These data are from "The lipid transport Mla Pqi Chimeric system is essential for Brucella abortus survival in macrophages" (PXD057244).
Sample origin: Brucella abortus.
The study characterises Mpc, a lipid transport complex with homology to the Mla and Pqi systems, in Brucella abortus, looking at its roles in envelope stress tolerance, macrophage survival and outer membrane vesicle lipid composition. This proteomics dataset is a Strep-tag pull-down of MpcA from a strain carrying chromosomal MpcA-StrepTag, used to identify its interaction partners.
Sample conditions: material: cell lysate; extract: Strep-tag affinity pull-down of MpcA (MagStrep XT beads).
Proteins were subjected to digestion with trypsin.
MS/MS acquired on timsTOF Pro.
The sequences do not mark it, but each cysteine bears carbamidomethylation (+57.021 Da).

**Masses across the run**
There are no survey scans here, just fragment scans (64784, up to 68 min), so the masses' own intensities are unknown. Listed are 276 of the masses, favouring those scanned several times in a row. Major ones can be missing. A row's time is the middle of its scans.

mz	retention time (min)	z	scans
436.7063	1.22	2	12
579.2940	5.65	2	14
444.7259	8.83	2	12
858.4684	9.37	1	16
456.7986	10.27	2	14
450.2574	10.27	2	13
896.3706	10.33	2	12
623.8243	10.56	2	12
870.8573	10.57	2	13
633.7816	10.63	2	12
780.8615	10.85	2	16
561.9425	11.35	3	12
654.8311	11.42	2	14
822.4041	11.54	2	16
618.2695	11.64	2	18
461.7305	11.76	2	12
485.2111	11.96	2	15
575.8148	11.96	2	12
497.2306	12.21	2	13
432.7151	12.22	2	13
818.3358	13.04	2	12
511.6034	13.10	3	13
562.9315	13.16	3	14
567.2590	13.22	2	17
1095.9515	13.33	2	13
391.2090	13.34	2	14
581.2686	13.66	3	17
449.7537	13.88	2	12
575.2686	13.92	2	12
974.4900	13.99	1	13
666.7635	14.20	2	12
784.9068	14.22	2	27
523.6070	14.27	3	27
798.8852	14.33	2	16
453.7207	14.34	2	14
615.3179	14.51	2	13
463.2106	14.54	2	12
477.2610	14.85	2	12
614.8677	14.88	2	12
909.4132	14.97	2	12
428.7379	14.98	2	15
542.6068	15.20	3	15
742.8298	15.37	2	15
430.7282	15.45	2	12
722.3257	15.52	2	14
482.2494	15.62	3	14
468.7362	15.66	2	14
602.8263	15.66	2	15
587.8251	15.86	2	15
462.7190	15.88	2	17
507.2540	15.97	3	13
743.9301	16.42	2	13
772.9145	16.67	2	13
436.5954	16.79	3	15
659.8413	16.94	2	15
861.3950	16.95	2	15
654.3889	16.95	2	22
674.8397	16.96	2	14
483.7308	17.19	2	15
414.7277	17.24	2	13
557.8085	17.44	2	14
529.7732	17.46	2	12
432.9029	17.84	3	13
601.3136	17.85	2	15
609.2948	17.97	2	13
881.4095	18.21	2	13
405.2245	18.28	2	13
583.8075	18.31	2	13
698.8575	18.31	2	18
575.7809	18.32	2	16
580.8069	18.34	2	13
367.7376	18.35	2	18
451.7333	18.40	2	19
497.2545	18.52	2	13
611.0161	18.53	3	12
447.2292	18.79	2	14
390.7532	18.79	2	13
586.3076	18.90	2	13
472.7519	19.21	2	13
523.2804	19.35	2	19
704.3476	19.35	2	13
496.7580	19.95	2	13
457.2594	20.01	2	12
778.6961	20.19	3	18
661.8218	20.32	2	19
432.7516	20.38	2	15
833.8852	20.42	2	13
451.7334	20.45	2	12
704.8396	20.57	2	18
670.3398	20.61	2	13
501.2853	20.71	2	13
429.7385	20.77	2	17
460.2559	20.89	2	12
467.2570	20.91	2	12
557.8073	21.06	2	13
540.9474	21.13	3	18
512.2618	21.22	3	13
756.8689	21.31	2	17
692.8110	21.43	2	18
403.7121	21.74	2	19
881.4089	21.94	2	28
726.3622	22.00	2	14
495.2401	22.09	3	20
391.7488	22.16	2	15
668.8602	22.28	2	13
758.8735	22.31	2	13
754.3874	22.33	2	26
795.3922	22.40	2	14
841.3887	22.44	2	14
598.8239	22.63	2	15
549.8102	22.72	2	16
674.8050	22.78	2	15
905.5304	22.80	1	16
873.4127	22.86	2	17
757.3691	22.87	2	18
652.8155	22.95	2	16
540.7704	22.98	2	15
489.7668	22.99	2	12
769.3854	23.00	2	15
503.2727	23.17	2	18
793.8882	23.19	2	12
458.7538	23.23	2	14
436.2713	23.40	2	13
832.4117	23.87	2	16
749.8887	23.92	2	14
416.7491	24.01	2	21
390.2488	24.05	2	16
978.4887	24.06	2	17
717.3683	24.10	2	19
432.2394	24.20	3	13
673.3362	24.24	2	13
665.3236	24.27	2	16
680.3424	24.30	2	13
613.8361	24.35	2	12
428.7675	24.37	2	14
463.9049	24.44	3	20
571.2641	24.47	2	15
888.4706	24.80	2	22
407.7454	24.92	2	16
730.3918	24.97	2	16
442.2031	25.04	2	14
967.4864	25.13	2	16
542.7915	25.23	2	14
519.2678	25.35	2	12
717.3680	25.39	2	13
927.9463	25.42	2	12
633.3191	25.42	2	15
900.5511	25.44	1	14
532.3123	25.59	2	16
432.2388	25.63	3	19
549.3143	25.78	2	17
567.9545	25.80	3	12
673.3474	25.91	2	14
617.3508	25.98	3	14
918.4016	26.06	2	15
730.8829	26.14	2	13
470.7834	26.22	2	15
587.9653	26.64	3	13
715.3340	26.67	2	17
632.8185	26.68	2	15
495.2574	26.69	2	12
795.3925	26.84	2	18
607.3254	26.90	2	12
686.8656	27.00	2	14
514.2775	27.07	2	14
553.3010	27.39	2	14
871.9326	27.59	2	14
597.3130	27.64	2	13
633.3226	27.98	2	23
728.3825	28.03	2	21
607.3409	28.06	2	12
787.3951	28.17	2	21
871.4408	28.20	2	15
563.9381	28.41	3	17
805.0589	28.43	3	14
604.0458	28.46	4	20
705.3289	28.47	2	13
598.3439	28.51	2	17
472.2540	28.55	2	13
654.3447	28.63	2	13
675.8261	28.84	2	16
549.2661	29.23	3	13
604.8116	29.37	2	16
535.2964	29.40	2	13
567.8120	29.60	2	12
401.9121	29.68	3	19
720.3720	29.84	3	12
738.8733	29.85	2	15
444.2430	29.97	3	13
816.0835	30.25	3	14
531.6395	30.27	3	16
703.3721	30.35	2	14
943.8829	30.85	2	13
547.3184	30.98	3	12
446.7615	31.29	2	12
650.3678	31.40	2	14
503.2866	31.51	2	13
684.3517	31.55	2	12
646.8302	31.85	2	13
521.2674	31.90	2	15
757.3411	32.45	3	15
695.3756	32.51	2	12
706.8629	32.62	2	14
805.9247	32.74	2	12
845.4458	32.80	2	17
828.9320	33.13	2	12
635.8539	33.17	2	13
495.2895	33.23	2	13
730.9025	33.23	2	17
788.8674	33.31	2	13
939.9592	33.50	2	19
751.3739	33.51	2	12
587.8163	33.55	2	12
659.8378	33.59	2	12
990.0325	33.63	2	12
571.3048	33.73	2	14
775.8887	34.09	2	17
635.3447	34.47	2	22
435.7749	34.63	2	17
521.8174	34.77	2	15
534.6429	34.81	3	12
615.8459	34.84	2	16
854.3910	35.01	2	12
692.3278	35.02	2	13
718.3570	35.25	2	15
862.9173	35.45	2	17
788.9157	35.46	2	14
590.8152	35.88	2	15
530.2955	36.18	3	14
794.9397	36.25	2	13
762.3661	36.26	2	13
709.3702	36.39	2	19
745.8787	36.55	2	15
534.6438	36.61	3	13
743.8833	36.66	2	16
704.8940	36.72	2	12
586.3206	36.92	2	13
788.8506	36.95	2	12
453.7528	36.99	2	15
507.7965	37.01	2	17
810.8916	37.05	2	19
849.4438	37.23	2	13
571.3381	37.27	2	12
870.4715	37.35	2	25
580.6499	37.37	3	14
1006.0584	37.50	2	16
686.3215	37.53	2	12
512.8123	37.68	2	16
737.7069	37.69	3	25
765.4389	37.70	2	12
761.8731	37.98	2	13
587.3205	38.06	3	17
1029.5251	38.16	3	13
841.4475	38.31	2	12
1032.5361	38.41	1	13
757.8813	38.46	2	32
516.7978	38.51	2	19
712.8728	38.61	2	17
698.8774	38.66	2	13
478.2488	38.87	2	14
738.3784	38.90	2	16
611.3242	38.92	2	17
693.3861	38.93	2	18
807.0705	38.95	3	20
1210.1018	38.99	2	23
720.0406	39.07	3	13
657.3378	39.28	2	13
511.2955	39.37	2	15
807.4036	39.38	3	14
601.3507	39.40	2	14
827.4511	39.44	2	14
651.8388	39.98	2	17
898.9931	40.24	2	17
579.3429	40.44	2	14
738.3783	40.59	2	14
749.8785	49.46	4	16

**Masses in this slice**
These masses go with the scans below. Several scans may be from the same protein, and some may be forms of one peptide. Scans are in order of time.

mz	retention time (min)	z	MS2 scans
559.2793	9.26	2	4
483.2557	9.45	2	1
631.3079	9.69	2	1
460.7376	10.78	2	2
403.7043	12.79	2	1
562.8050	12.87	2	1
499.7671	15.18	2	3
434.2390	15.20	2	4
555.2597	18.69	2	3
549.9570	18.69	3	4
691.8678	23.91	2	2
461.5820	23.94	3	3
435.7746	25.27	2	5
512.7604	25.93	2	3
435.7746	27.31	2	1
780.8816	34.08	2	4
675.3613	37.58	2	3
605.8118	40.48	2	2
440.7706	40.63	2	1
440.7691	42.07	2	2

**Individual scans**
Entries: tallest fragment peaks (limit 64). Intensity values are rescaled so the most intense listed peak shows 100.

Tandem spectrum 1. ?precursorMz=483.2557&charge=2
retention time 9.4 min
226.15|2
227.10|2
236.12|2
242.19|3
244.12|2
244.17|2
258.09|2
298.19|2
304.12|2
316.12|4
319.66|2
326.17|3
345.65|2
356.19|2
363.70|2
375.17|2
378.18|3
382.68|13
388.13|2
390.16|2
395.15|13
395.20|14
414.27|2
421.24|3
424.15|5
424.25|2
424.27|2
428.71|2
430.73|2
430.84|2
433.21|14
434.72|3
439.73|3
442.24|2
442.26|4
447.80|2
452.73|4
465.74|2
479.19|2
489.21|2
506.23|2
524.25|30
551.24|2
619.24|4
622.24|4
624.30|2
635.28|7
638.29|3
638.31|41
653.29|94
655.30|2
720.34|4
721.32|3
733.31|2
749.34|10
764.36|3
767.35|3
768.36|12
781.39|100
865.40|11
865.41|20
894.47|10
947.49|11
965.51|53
Peptide matches:
#1 ALKEEGYR - 99%
Protein: Carbamoyl phosphate synthase large chain (carB, Q57C24)
Annotated peaks:
int(LK) 242.19
y3-NH3 378.18
y6-NH3^2+ 382.68
y3 395.20
b4-H2O 424.25
y4 524.25
y5-H2O 635.28
y5 653.29
y6-NH3 764.36
y6 781.39
y7 894.47
p 965.51

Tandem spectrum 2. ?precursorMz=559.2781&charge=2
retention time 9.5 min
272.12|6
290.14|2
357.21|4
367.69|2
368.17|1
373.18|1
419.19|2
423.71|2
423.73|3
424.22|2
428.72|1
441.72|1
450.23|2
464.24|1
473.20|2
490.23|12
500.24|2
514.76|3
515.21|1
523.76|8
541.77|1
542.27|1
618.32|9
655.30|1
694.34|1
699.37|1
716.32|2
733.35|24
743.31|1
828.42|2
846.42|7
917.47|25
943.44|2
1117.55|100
Peptide matches:
#1 AEAIDKAEDR - 99%
Protein: Carbamoyl phosphate synthase large chain (carB, Q57C24)
Annotated peaks:
b3 272.12
y2 290.14
int(IDK) 357.21
y3 419.19
y7^2+ 423.71
y8-H2O^2+ 450.23
y4-NH3 473.20
y4 490.23
b5 500.24
y9-H2O^2+ 514.76
y9^2+ 523.76
y5 618.32
b7 699.37
y6-NH3 716.32
y6 733.35
b8 828.42
y7 846.42
y8 917.47
b9 943.44
p 1117.55

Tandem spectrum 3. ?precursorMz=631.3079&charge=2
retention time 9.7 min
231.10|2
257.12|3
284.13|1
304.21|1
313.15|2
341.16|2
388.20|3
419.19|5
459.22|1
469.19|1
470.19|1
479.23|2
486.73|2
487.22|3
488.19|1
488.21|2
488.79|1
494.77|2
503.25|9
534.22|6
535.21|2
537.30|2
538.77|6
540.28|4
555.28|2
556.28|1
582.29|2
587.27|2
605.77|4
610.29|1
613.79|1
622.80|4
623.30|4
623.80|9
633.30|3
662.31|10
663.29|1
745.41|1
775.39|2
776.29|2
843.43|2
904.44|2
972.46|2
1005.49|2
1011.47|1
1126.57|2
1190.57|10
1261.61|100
Peptide matches:
#1 ANATEIKDEDR - 99%
Protein: Carbamoyl phosphate synthase large chain (carB, Q57C24)
Annotated peaks:
b3 257.12
y6^2+ 388.20
y3 419.19
a5 459.22
b5-NH3 470.19
b9^2+ 486.73
b5 487.22
y8^2+ 503.25
y4 534.22
y9^2+ 538.77
b6-H2O 582.29
y10-NH3^2+ 587.27
p-NH3^2+ 622.80
p-NH3^2+ iso1 623.30
y5 662.31
y6 775.39
b8 843.43
y7 904.44
b9 972.46
y8 1005.49
y10 1190.57
p 1261.61

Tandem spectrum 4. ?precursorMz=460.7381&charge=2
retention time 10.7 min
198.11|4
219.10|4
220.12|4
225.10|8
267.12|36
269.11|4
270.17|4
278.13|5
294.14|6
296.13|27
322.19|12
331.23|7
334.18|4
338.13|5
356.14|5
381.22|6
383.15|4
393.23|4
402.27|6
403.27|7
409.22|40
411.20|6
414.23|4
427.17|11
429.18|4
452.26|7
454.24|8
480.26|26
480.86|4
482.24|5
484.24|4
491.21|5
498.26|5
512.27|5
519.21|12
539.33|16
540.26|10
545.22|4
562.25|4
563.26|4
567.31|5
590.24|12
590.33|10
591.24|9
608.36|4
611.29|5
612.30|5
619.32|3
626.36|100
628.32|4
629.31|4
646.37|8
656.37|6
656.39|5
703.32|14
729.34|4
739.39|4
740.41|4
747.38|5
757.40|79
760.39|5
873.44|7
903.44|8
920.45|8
Peptide matches:
#1 YMSHALAK - 99%
Protein: Carbamoyl phosphate synthase large chain (carB, Q57C24)
Annotated peaks:
int(SH) 225.10
a2 267.12
y5^2+ 270.17
int(HAL) 322.19
y3 331.23
int(MSH) 356.14
int(HALA) 393.23
y4 402.27
int(SHAL) 409.22
int(MSHA) 427.17
a4 491.21
b4 519.21
y5 539.33
a5 562.25
b5 590.24
y6-H2O 608.36
y6 626.36
b6 703.32
y7-H2O 739.39
y7 757.40

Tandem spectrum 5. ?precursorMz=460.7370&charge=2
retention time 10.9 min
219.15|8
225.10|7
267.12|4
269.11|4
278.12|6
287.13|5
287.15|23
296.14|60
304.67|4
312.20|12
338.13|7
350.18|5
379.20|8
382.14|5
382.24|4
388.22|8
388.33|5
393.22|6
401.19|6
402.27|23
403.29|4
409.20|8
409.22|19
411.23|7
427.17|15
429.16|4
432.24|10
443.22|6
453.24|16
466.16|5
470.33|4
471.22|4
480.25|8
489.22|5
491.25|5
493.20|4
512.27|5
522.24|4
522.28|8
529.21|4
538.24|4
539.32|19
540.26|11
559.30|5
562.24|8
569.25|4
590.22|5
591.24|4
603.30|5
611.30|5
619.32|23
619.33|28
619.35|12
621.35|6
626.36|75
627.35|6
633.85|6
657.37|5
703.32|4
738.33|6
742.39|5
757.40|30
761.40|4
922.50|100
Same precursor as scan 4 and at about the same time. The peaks in common include scan 4's b6, y4, y5, y6 and y7.
Peptide matches:
#1 YMSHALAK - 99%
Protein: Carbamoyl phosphate synthase large chain (carB, Q57C24)
Annotated peaks:
a2 267.12
int(SHA-H2O) 278.12
int(SHA) 296.14
y6-H2O^2+ 304.67
y7^2+ 379.20
b3 382.14
int(HALA) 393.22
y4 402.27
int(MSHA) 427.17
y5 539.32
y6 626.36
b6 703.32
y7 757.40

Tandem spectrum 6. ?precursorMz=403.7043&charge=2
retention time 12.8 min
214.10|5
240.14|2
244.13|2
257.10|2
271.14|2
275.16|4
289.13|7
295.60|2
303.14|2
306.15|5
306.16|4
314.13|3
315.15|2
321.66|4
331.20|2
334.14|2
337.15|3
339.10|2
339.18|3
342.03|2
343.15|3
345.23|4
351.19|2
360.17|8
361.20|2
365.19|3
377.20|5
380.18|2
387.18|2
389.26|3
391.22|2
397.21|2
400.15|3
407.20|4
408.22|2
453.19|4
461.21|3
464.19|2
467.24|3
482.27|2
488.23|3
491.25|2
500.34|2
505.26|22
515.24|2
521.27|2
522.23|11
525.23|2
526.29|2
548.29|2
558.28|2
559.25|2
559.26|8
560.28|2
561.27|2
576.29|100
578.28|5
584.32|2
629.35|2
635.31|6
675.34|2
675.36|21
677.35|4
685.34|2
Peptide matches:
#1 MVAQAMR - 99%
Protein: Carbamoyl phosphate synthase large chain (carB, Q57C24)
Annotated peaks:
y2-NH3 289.13
y2 306.16
y3-NH3 360.17
y3 377.20
y4-NH3 488.23
y4 505.26
y5-NH3 559.26
y5 576.29
y6 675.36

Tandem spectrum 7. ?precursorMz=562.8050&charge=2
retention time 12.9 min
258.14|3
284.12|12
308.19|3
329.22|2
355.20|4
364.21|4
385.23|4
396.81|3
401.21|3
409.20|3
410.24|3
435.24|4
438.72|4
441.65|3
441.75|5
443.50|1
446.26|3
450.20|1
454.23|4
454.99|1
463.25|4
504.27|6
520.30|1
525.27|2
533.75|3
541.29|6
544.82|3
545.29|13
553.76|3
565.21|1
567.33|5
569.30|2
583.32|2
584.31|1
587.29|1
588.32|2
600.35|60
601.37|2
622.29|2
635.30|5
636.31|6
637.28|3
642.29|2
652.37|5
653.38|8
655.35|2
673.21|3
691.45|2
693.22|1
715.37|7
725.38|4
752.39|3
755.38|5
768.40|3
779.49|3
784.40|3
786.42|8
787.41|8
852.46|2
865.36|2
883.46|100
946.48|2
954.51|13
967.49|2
Peptide matches:
#1 GLAPADPAREK - 99%
Protein: chorismate mutase (BruAb1_1804, Q57B64)
Annotated peaks:
y2-H2O 258.14
b5 410.24
b6 525.27
y5-NH3 583.32
y5 600.35
y6 715.37
y7-H2O 768.40
y7 786.42
y8 883.46
y9 954.51

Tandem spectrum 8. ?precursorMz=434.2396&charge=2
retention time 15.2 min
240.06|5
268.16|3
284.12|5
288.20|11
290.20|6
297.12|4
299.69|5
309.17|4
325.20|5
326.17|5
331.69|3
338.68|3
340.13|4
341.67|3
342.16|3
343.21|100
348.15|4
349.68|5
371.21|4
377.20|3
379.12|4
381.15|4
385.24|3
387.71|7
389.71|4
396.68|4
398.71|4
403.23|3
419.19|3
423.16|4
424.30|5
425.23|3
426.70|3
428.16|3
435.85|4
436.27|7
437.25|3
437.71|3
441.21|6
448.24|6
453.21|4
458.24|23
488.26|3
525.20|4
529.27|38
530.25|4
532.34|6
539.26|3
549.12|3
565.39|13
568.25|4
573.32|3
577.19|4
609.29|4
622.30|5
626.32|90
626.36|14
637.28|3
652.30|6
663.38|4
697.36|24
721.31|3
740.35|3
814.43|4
Relative to scan 7, this peptide measures about 257.13 Da lighter. Shifted by that mass: scan 7's y6 to 458.24 (y4 here), y8 to 626.32 (y6 here), y9 to 697.36 (y7 here).
Peptide matches:
#1 GLAPADPAR - 99%
Protein: chorismate mutase (BruAb1_1804, Q57B64)
Annotated peaks:
int(PAD) 284.12
y3-H2O 325.20
y3 343.21
p-H2O^2+ 425.23
y4-NH3 441.21
y4 458.24
y5 529.27
y6-NH3 609.29
y6 626.32
y7 697.36

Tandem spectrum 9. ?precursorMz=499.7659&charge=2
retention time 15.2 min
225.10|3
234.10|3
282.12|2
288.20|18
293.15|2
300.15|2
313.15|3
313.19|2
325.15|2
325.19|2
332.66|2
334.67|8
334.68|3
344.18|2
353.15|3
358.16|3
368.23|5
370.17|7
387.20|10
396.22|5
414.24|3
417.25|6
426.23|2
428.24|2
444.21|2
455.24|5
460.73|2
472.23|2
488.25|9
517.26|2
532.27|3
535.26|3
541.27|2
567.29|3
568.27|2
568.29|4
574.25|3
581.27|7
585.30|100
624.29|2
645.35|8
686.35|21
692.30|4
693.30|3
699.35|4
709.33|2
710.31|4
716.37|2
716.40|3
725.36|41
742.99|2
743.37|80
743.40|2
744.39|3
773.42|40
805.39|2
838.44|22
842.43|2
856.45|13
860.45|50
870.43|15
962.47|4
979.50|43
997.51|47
Peptide matches:
#1 AAIGTPTPDR - 99%
Protein: Carbamoyl phosphate synthase large chain (carB, Q57C24)
Annotated peaks:
y5^2+ 293.15
int(TPT) 300.15
b4 313.19
y6-H2O^2+ 334.67
y3-NH3 370.17
y3 387.20
b5-H2O 396.22
y9-H2O^2+ 455.24
y4 488.25
y5-H2O 567.29
y5-NH3 568.27
y5 585.30
y6 686.35
y7-H2O 725.36
y7 743.37
y8-H2O 838.44
y8 856.45
Another precursor seems to contribute: HSGALDEIR [z=2] - b2 225.10, y2 288.20, y3 417.25, y4 532.27, b6 581.27, y5 645.35, b7 710.31, y6 716.40, y7 773.42, y8 860.45

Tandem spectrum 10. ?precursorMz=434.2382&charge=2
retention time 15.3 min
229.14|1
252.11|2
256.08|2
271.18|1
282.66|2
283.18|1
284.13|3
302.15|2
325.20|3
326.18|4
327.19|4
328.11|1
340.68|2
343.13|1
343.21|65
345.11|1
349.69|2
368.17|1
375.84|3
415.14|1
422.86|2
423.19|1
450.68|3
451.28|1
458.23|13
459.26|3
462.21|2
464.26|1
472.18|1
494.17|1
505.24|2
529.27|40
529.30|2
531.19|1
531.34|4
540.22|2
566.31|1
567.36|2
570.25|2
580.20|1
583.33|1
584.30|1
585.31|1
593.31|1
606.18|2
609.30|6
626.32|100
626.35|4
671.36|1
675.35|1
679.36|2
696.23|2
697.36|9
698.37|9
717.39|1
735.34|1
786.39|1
Same precursor as scan 8 and at about the same time. Shared peaks include scan 8's y3, y4, y5, y6 and y7.
Peptide matches:
#1 GLAPADPAR - 99%
Protein: chorismate mutase (BruAb1_1804, Q57B64)
Annotated peaks:
int(PAD) 284.13
y3-H2O 325.20
y3-NH3 326.18
y3 343.21
y4 458.23
y5 529.27
y6-NH3 609.30
y6 626.32
b8-H2O 675.35
y7 697.36

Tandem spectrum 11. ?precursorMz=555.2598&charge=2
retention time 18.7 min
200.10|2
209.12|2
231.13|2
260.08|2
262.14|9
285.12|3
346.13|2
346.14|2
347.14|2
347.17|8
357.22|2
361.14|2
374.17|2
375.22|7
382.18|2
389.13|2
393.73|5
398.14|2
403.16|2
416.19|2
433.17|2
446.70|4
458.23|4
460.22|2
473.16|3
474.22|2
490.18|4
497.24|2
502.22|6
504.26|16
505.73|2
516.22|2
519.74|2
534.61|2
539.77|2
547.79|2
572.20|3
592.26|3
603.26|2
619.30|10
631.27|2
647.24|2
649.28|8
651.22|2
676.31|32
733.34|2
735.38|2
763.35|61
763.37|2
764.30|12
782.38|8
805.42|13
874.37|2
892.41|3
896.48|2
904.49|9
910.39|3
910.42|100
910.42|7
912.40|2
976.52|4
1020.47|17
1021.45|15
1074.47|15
Peptide matches:
#1 AQFSGDELDK - 99%
Protein: Carbamoyl phosphate synthase large chain (carB, Q57C24)
Annotated peaks:
b2 200.10
y2 262.14
b3 347.17
y3-H2O 357.22
y3 375.22
y7^2+ 382.18
int(SGDE) 389.13
b4-H2O 416.19
y8-H2O^2+ 446.70
y4 504.26
y9^2+ 519.74
y5 619.30
y6 676.31
y7 763.35
y8-H2O 892.41
y8 910.42
y9-H2O 1020.47
y9-NH3 1021.45

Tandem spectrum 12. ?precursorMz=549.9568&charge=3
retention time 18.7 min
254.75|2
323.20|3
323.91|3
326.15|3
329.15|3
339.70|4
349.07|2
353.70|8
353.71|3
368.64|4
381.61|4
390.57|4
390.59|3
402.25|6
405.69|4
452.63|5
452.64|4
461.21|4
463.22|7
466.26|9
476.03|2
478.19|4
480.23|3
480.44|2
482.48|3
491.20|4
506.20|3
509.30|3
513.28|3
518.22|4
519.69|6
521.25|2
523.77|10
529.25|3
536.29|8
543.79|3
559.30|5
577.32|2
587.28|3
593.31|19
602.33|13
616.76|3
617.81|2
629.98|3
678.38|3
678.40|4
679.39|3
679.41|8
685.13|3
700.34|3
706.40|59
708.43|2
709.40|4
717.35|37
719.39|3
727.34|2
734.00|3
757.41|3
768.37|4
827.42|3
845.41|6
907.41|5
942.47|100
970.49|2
Peptide matches:
#1 IREHGLPQDAENLR - 99%
Protein: Carbamoyl phosphate synthase large chain (carB, Q57C24)
Annotated peaks:
b6^2+ 353.70
y3 402.25
y8-NH3^2+ 463.22
b8^2+ 466.26
int(REHG) 480.23
y4-H2O 513.28
b9^2+ 523.77
b4 536.29
b10^2+ 559.30
b5 593.31
y5 602.33
a6 678.40
b6 706.40
y6 717.35
y7 845.41
y8 942.47

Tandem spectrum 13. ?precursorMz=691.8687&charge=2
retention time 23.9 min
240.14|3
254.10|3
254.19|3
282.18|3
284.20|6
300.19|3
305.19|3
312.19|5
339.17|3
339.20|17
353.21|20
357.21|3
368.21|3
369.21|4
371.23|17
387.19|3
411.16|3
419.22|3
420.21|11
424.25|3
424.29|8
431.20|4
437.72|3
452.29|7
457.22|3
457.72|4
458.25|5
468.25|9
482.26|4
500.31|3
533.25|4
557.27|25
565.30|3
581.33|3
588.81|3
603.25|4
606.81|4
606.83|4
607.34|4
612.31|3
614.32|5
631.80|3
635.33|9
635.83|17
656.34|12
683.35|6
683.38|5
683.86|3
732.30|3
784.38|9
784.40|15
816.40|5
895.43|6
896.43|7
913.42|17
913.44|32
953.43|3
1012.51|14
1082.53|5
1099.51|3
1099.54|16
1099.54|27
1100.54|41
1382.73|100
Peptide matches:
#1 LGLSVEQVHDASK - 99%
Protein: Carbamoyl phosphate synthase large chain (carB, Q57C24)
Annotated peaks:
int(LSV-H2O) 282.18
b3 284.20
int(LSV) 300.19
y3 305.19
b4-H2O 353.21
b4 371.23
int(HDAS) 411.16
y4 420.21
b5-H2O 452.29
y8^2+ 457.22
b9^2+ 482.26
y5 557.27
b6-H2O 581.33
y11^2+ 606.81
y12^2+ 635.33
y6 656.34
p-NH3^2+ 683.35
y7 784.40
y8-H2O 895.43
y8 913.44
y9 1012.51
y10 1099.54
p 1382.73

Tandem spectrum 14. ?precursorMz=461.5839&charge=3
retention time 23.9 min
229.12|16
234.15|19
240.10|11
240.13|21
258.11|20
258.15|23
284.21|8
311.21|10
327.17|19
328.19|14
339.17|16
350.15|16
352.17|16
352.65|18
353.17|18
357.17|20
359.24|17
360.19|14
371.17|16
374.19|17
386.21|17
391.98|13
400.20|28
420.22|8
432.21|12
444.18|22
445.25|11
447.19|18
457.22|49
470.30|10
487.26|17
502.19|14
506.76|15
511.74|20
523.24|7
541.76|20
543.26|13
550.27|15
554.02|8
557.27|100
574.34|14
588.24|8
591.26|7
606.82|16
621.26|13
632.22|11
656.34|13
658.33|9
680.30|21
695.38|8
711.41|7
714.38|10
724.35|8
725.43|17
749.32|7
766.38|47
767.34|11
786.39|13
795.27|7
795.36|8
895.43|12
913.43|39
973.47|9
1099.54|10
The same neutral mass as scan 13, in a different charge state and at about the same time. Shared peaks include that scan's y4, y5, y6, y8, y8^2+, y10 and y11^2+.
Peptide matches:
#1 LGLSVEQVHDASK - 99%
Protein: Carbamoyl phosphate synthase large chain (carB, Q57C24)
Annotated peaks:
y2 234.15
int(GLS-H2O) 240.13
int(GLS) 258.15
y4 420.22
y8^2+ 457.22
b5 470.30
y9^2+ 506.76
y10-NH3^2+ 541.76
y10^2+ 550.27
y5 557.27
y11^2+ 606.82
y6 656.34
y7-H2O 766.38
y8-H2O 895.43
y8 913.43
y10 1099.54

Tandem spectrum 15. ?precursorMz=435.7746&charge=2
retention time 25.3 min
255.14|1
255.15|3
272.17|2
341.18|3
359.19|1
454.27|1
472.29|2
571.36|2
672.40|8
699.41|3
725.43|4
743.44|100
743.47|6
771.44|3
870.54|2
Peptide matches:
#1 LTLASLPR - 90%
Protein: Error-prone DNA polymerase (dnaE2, Q57FU7)
Annotated peaks:
y2-NH3 255.15
y2 272.17
y4 472.29
p 870.54

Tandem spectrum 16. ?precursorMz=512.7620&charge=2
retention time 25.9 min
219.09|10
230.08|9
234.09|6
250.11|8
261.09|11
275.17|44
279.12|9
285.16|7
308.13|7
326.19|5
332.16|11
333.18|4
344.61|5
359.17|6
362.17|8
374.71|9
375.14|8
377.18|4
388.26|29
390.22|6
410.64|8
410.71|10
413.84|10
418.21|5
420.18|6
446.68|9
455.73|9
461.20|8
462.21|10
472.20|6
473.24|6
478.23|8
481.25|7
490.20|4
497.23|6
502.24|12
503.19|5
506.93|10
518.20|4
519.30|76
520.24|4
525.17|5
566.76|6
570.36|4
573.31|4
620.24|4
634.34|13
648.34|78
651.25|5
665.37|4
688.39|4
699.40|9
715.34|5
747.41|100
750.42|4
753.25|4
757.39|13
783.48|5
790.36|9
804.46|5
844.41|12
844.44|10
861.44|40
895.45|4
Peptide matches:
#1 YNVEMIGAK - 99%
Protein: Carbamoyl phosphate synthase large chain (carB, Q57C24)
Annotated peaks:
int(EM) 261.09
y3 275.17
b3-H2O 359.17
b3 377.18
y4 388.26
int(VEMI) 473.24
y5 519.30
b5-NH3 620.24
y6 648.34
y7 747.41
b7-NH3 790.36
y8-NH3 844.41
y8 861.44

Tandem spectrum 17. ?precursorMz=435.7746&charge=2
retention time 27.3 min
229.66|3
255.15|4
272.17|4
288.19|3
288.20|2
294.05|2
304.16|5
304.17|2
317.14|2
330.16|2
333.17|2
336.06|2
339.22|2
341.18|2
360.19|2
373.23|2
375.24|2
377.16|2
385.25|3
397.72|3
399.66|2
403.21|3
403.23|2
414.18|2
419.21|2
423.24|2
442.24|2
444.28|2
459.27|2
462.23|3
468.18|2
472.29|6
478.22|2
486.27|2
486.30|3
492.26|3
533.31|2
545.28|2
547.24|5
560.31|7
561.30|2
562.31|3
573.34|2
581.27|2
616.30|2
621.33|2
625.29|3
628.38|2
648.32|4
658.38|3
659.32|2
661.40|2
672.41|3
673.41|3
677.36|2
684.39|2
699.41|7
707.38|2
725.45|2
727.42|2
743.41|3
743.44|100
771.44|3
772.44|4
Peptide matches:
#1 LTLASLPR - 90%
Protein: Error-prone DNA polymerase (dnaE2, Q57FU7)
Annotated peaks:
y2-NH3 255.15
y2 272.17
y3 385.25
y4 472.29
b5 486.30

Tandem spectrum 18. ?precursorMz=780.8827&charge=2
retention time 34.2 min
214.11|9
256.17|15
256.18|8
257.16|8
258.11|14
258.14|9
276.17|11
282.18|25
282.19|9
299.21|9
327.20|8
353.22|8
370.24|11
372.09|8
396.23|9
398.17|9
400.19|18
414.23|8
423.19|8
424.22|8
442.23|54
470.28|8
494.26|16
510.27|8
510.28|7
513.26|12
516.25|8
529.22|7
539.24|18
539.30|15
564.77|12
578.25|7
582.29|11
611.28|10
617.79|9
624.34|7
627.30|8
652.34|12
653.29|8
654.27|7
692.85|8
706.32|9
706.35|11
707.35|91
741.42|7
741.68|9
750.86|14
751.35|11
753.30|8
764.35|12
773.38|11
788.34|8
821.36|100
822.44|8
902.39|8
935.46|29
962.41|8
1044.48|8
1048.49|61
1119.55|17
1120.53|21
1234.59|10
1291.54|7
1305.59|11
Peptide matches:
#1 ALAADANLDPDFAEK - 99%
Protein: chorismate mutase (BruAb1_1804, Q57B64)
Annotated peaks:
b3 256.17
int(AAD) 258.11
y2-H2O 258.14
a4 299.21
b4 327.20
b5-H2O 424.22
b5 442.23
y4 494.26
b6 513.26
y11^2+ 617.79
b7 627.30
y12^2+ 653.29
y6 706.35
y7 821.36
b10-NH3 935.46
y9 1048.49
y10 1119.55
y12 1305.59

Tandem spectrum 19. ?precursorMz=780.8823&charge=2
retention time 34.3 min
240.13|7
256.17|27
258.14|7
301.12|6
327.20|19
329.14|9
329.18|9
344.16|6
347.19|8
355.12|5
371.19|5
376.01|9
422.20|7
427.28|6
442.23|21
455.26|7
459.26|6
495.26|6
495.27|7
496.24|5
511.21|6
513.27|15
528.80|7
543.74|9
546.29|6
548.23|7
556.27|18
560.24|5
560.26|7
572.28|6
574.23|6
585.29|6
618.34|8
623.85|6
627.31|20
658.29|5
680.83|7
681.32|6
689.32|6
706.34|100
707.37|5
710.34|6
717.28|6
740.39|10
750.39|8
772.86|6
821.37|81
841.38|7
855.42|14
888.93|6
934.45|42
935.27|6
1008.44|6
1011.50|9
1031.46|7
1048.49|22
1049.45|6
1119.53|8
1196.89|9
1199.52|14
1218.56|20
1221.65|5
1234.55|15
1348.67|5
The same precursor as scan 18 and at about the same time. Shared peaks include scan 18's b4, b5, b6, b7, y6, y7, y9 and y10.
Peptide matches:
#1 ALAADANLDPDFAEK - 99%
Protein: chorismate mutase (BruAb1_1804, Q57B64)
Annotated peaks:
b3 256.17
y2-H2O 258.14
int(DAN) 301.12
b4 327.20
int(AADA) 329.14
y3 347.19
int(LAAD) 371.19
b5 442.23
b6-H2O 495.26
b6 513.27
b7 627.31
y6-NH3 689.32
y6 706.34
b8 740.39
y7 821.37
b9 855.42
y8 934.45
y9-NH3 1031.46
y9 1048.49
y10 1119.53
y11 1234.55

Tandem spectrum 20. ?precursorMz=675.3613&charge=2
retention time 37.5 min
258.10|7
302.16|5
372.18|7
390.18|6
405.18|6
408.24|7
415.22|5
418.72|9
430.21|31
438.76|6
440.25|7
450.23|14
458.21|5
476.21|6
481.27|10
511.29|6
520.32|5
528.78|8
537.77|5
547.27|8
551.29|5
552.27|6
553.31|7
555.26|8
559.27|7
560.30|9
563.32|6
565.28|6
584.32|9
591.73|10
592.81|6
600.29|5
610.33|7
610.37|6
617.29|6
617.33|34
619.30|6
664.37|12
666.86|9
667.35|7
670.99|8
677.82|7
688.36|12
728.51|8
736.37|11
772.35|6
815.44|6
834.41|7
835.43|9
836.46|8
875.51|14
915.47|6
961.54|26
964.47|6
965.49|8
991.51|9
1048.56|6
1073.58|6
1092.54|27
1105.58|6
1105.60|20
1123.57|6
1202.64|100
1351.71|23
Peptide matches:
#1 FPGSSPILTTAMK - 99%
Protein: Carbamoyl phosphate synthase large chain (carB, Q57C24)
Annotated peaks:
b3 302.16
int(TTAM) 405.18
y4 450.23
b5-H2O 458.21
b5 476.21
y9^2+ 481.27
y5 551.29
y11^2+ 553.31
b6-H2O 555.26
y12-H2O^2+ 592.81
y6 664.37
y9 961.54
y10 1048.56
y11 1105.60
y12 1202.64

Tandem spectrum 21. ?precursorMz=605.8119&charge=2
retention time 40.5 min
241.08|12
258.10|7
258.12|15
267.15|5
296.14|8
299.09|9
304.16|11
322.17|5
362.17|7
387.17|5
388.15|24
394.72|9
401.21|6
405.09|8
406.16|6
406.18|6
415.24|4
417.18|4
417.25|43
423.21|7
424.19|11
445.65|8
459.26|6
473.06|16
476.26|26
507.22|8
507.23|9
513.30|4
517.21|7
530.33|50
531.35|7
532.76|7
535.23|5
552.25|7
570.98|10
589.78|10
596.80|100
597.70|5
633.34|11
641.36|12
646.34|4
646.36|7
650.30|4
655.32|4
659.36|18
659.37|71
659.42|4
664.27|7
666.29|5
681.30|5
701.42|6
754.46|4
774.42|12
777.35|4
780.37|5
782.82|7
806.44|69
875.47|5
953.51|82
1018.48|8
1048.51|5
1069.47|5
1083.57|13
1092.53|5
Peptide matches:
#1 QEFFEIIER - 99%
Protein: Carbamoyl phosphate synthase large chain (carB, Q57C24)
Annotated peaks:
b2-NH3 241.08
y2 304.16
b3-H2O 387.17
b3-NH3 388.15
y6-H2O^2+ 394.72
y3 417.25
int(EFF) 424.19
y4-NH3 513.30
y4 530.33
b4 552.25
p-H2O^2+ 596.80
y5-H2O 641.36
y5 659.37
b5-NH3 664.27
b5 681.30
b6-NH3 777.35
y6 806.44
y7 953.51
b8-H2O 1018.48

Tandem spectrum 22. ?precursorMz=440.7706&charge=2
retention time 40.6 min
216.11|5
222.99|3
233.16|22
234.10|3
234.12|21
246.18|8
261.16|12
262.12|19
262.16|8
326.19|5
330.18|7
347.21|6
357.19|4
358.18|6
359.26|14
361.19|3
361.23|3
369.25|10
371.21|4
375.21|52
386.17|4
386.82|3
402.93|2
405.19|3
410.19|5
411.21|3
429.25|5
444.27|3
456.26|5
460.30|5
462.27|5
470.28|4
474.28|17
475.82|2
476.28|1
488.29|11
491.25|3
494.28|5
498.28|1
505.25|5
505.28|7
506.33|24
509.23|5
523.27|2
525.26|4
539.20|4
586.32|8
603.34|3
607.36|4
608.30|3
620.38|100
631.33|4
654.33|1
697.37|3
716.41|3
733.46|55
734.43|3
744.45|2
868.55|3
Peptide matches:
#1 FLNFIVK - 99%
Protein: chorismate mutase (BruAb1_1804, Q57B64)
Annotated peaks:
a2 233.16
int(NF-CO) 234.12
y2 246.18
b2 261.16
int(NF) 262.12
a3 347.21
b3-H2O 357.19
b3-NH3 358.18
y3 359.26
b3 375.21
int(NFIV) 474.28
int(LNFI) 488.29
b4-NH3 505.25
y4 506.33
y5 620.38
b6-H2O 716.41
y6 733.46
b6 734.43

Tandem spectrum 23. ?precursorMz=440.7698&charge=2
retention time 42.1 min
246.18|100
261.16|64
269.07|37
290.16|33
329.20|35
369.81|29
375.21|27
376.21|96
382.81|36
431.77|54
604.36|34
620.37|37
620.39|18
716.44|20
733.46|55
The same precursor as scan 22. The peaks in common include that scan's b2, y2, y5 and y6.
Peptide matches:
#1 FLNFIVK - 98%
Protein: chorismate mutase (BruAb1_1804, Q57B64)
Annotated peaks:
y2 246.18
b2 261.16
p-H2O^2+ 431.77
y5 620.37
y6-NH3 716.44
y6 733.46

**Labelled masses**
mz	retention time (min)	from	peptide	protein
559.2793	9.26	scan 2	AEAIDKAEDR	carB
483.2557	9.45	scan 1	ALKEEGYR	carB
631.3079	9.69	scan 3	ANATEIKDEDR	carB
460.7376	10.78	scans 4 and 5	YMSHALAK	carB
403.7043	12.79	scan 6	MVAQAMR	carB
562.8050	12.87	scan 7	GLAPADPAREK	chorismate mutase (Q57B64)
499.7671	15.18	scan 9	AAIGTPTPDR	carB
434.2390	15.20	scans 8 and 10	GLAPADPAR	chorismate mutase (Q57B64)
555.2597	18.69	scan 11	AQFSGDELDK	carB
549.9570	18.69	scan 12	IREHGLPQDAENLR	carB
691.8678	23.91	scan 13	LGLSVEQVHDASK	carB
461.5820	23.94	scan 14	LGLSVEQVHDASK	carB
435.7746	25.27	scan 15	LTLASLPR	dnaE2
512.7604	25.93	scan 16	YNVEMIGAK	carB
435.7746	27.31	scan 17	LTLASLPR	dnaE2
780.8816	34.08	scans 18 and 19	ALAADANLDPDFAEK	chorismate mutase (Q57B64)
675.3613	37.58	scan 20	FPGSSPILTTAMK	carB
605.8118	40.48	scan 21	QEFFEIIER	carB
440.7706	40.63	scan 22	FLNFIVK	chorismate mutase (Q57B64)
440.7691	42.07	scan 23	FLNFIVK	chorismate mutase (Q57B64)

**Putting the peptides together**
- Scans 1, 2, 3, 4, 5, 6, 9, 11, 12, 13, 14, 16, 20 and 21: 12 peptides of Carbamoyl phosphate synthase large chain (carB, Q57C24). These scans cover residues 36-43, 111-129, 149-159, 171-180, 200-207, 239-247, 420-432, 481-490, 493-512 and 531-544 of its 1162 residues.
- Scans 7, 8, 10, 18, 19, 22 and 23: 4 peptides of chorismate mutase (BruAb1_1804, Q57B64). These scans cover residues 48-58 and 66-87 of its 104 residues.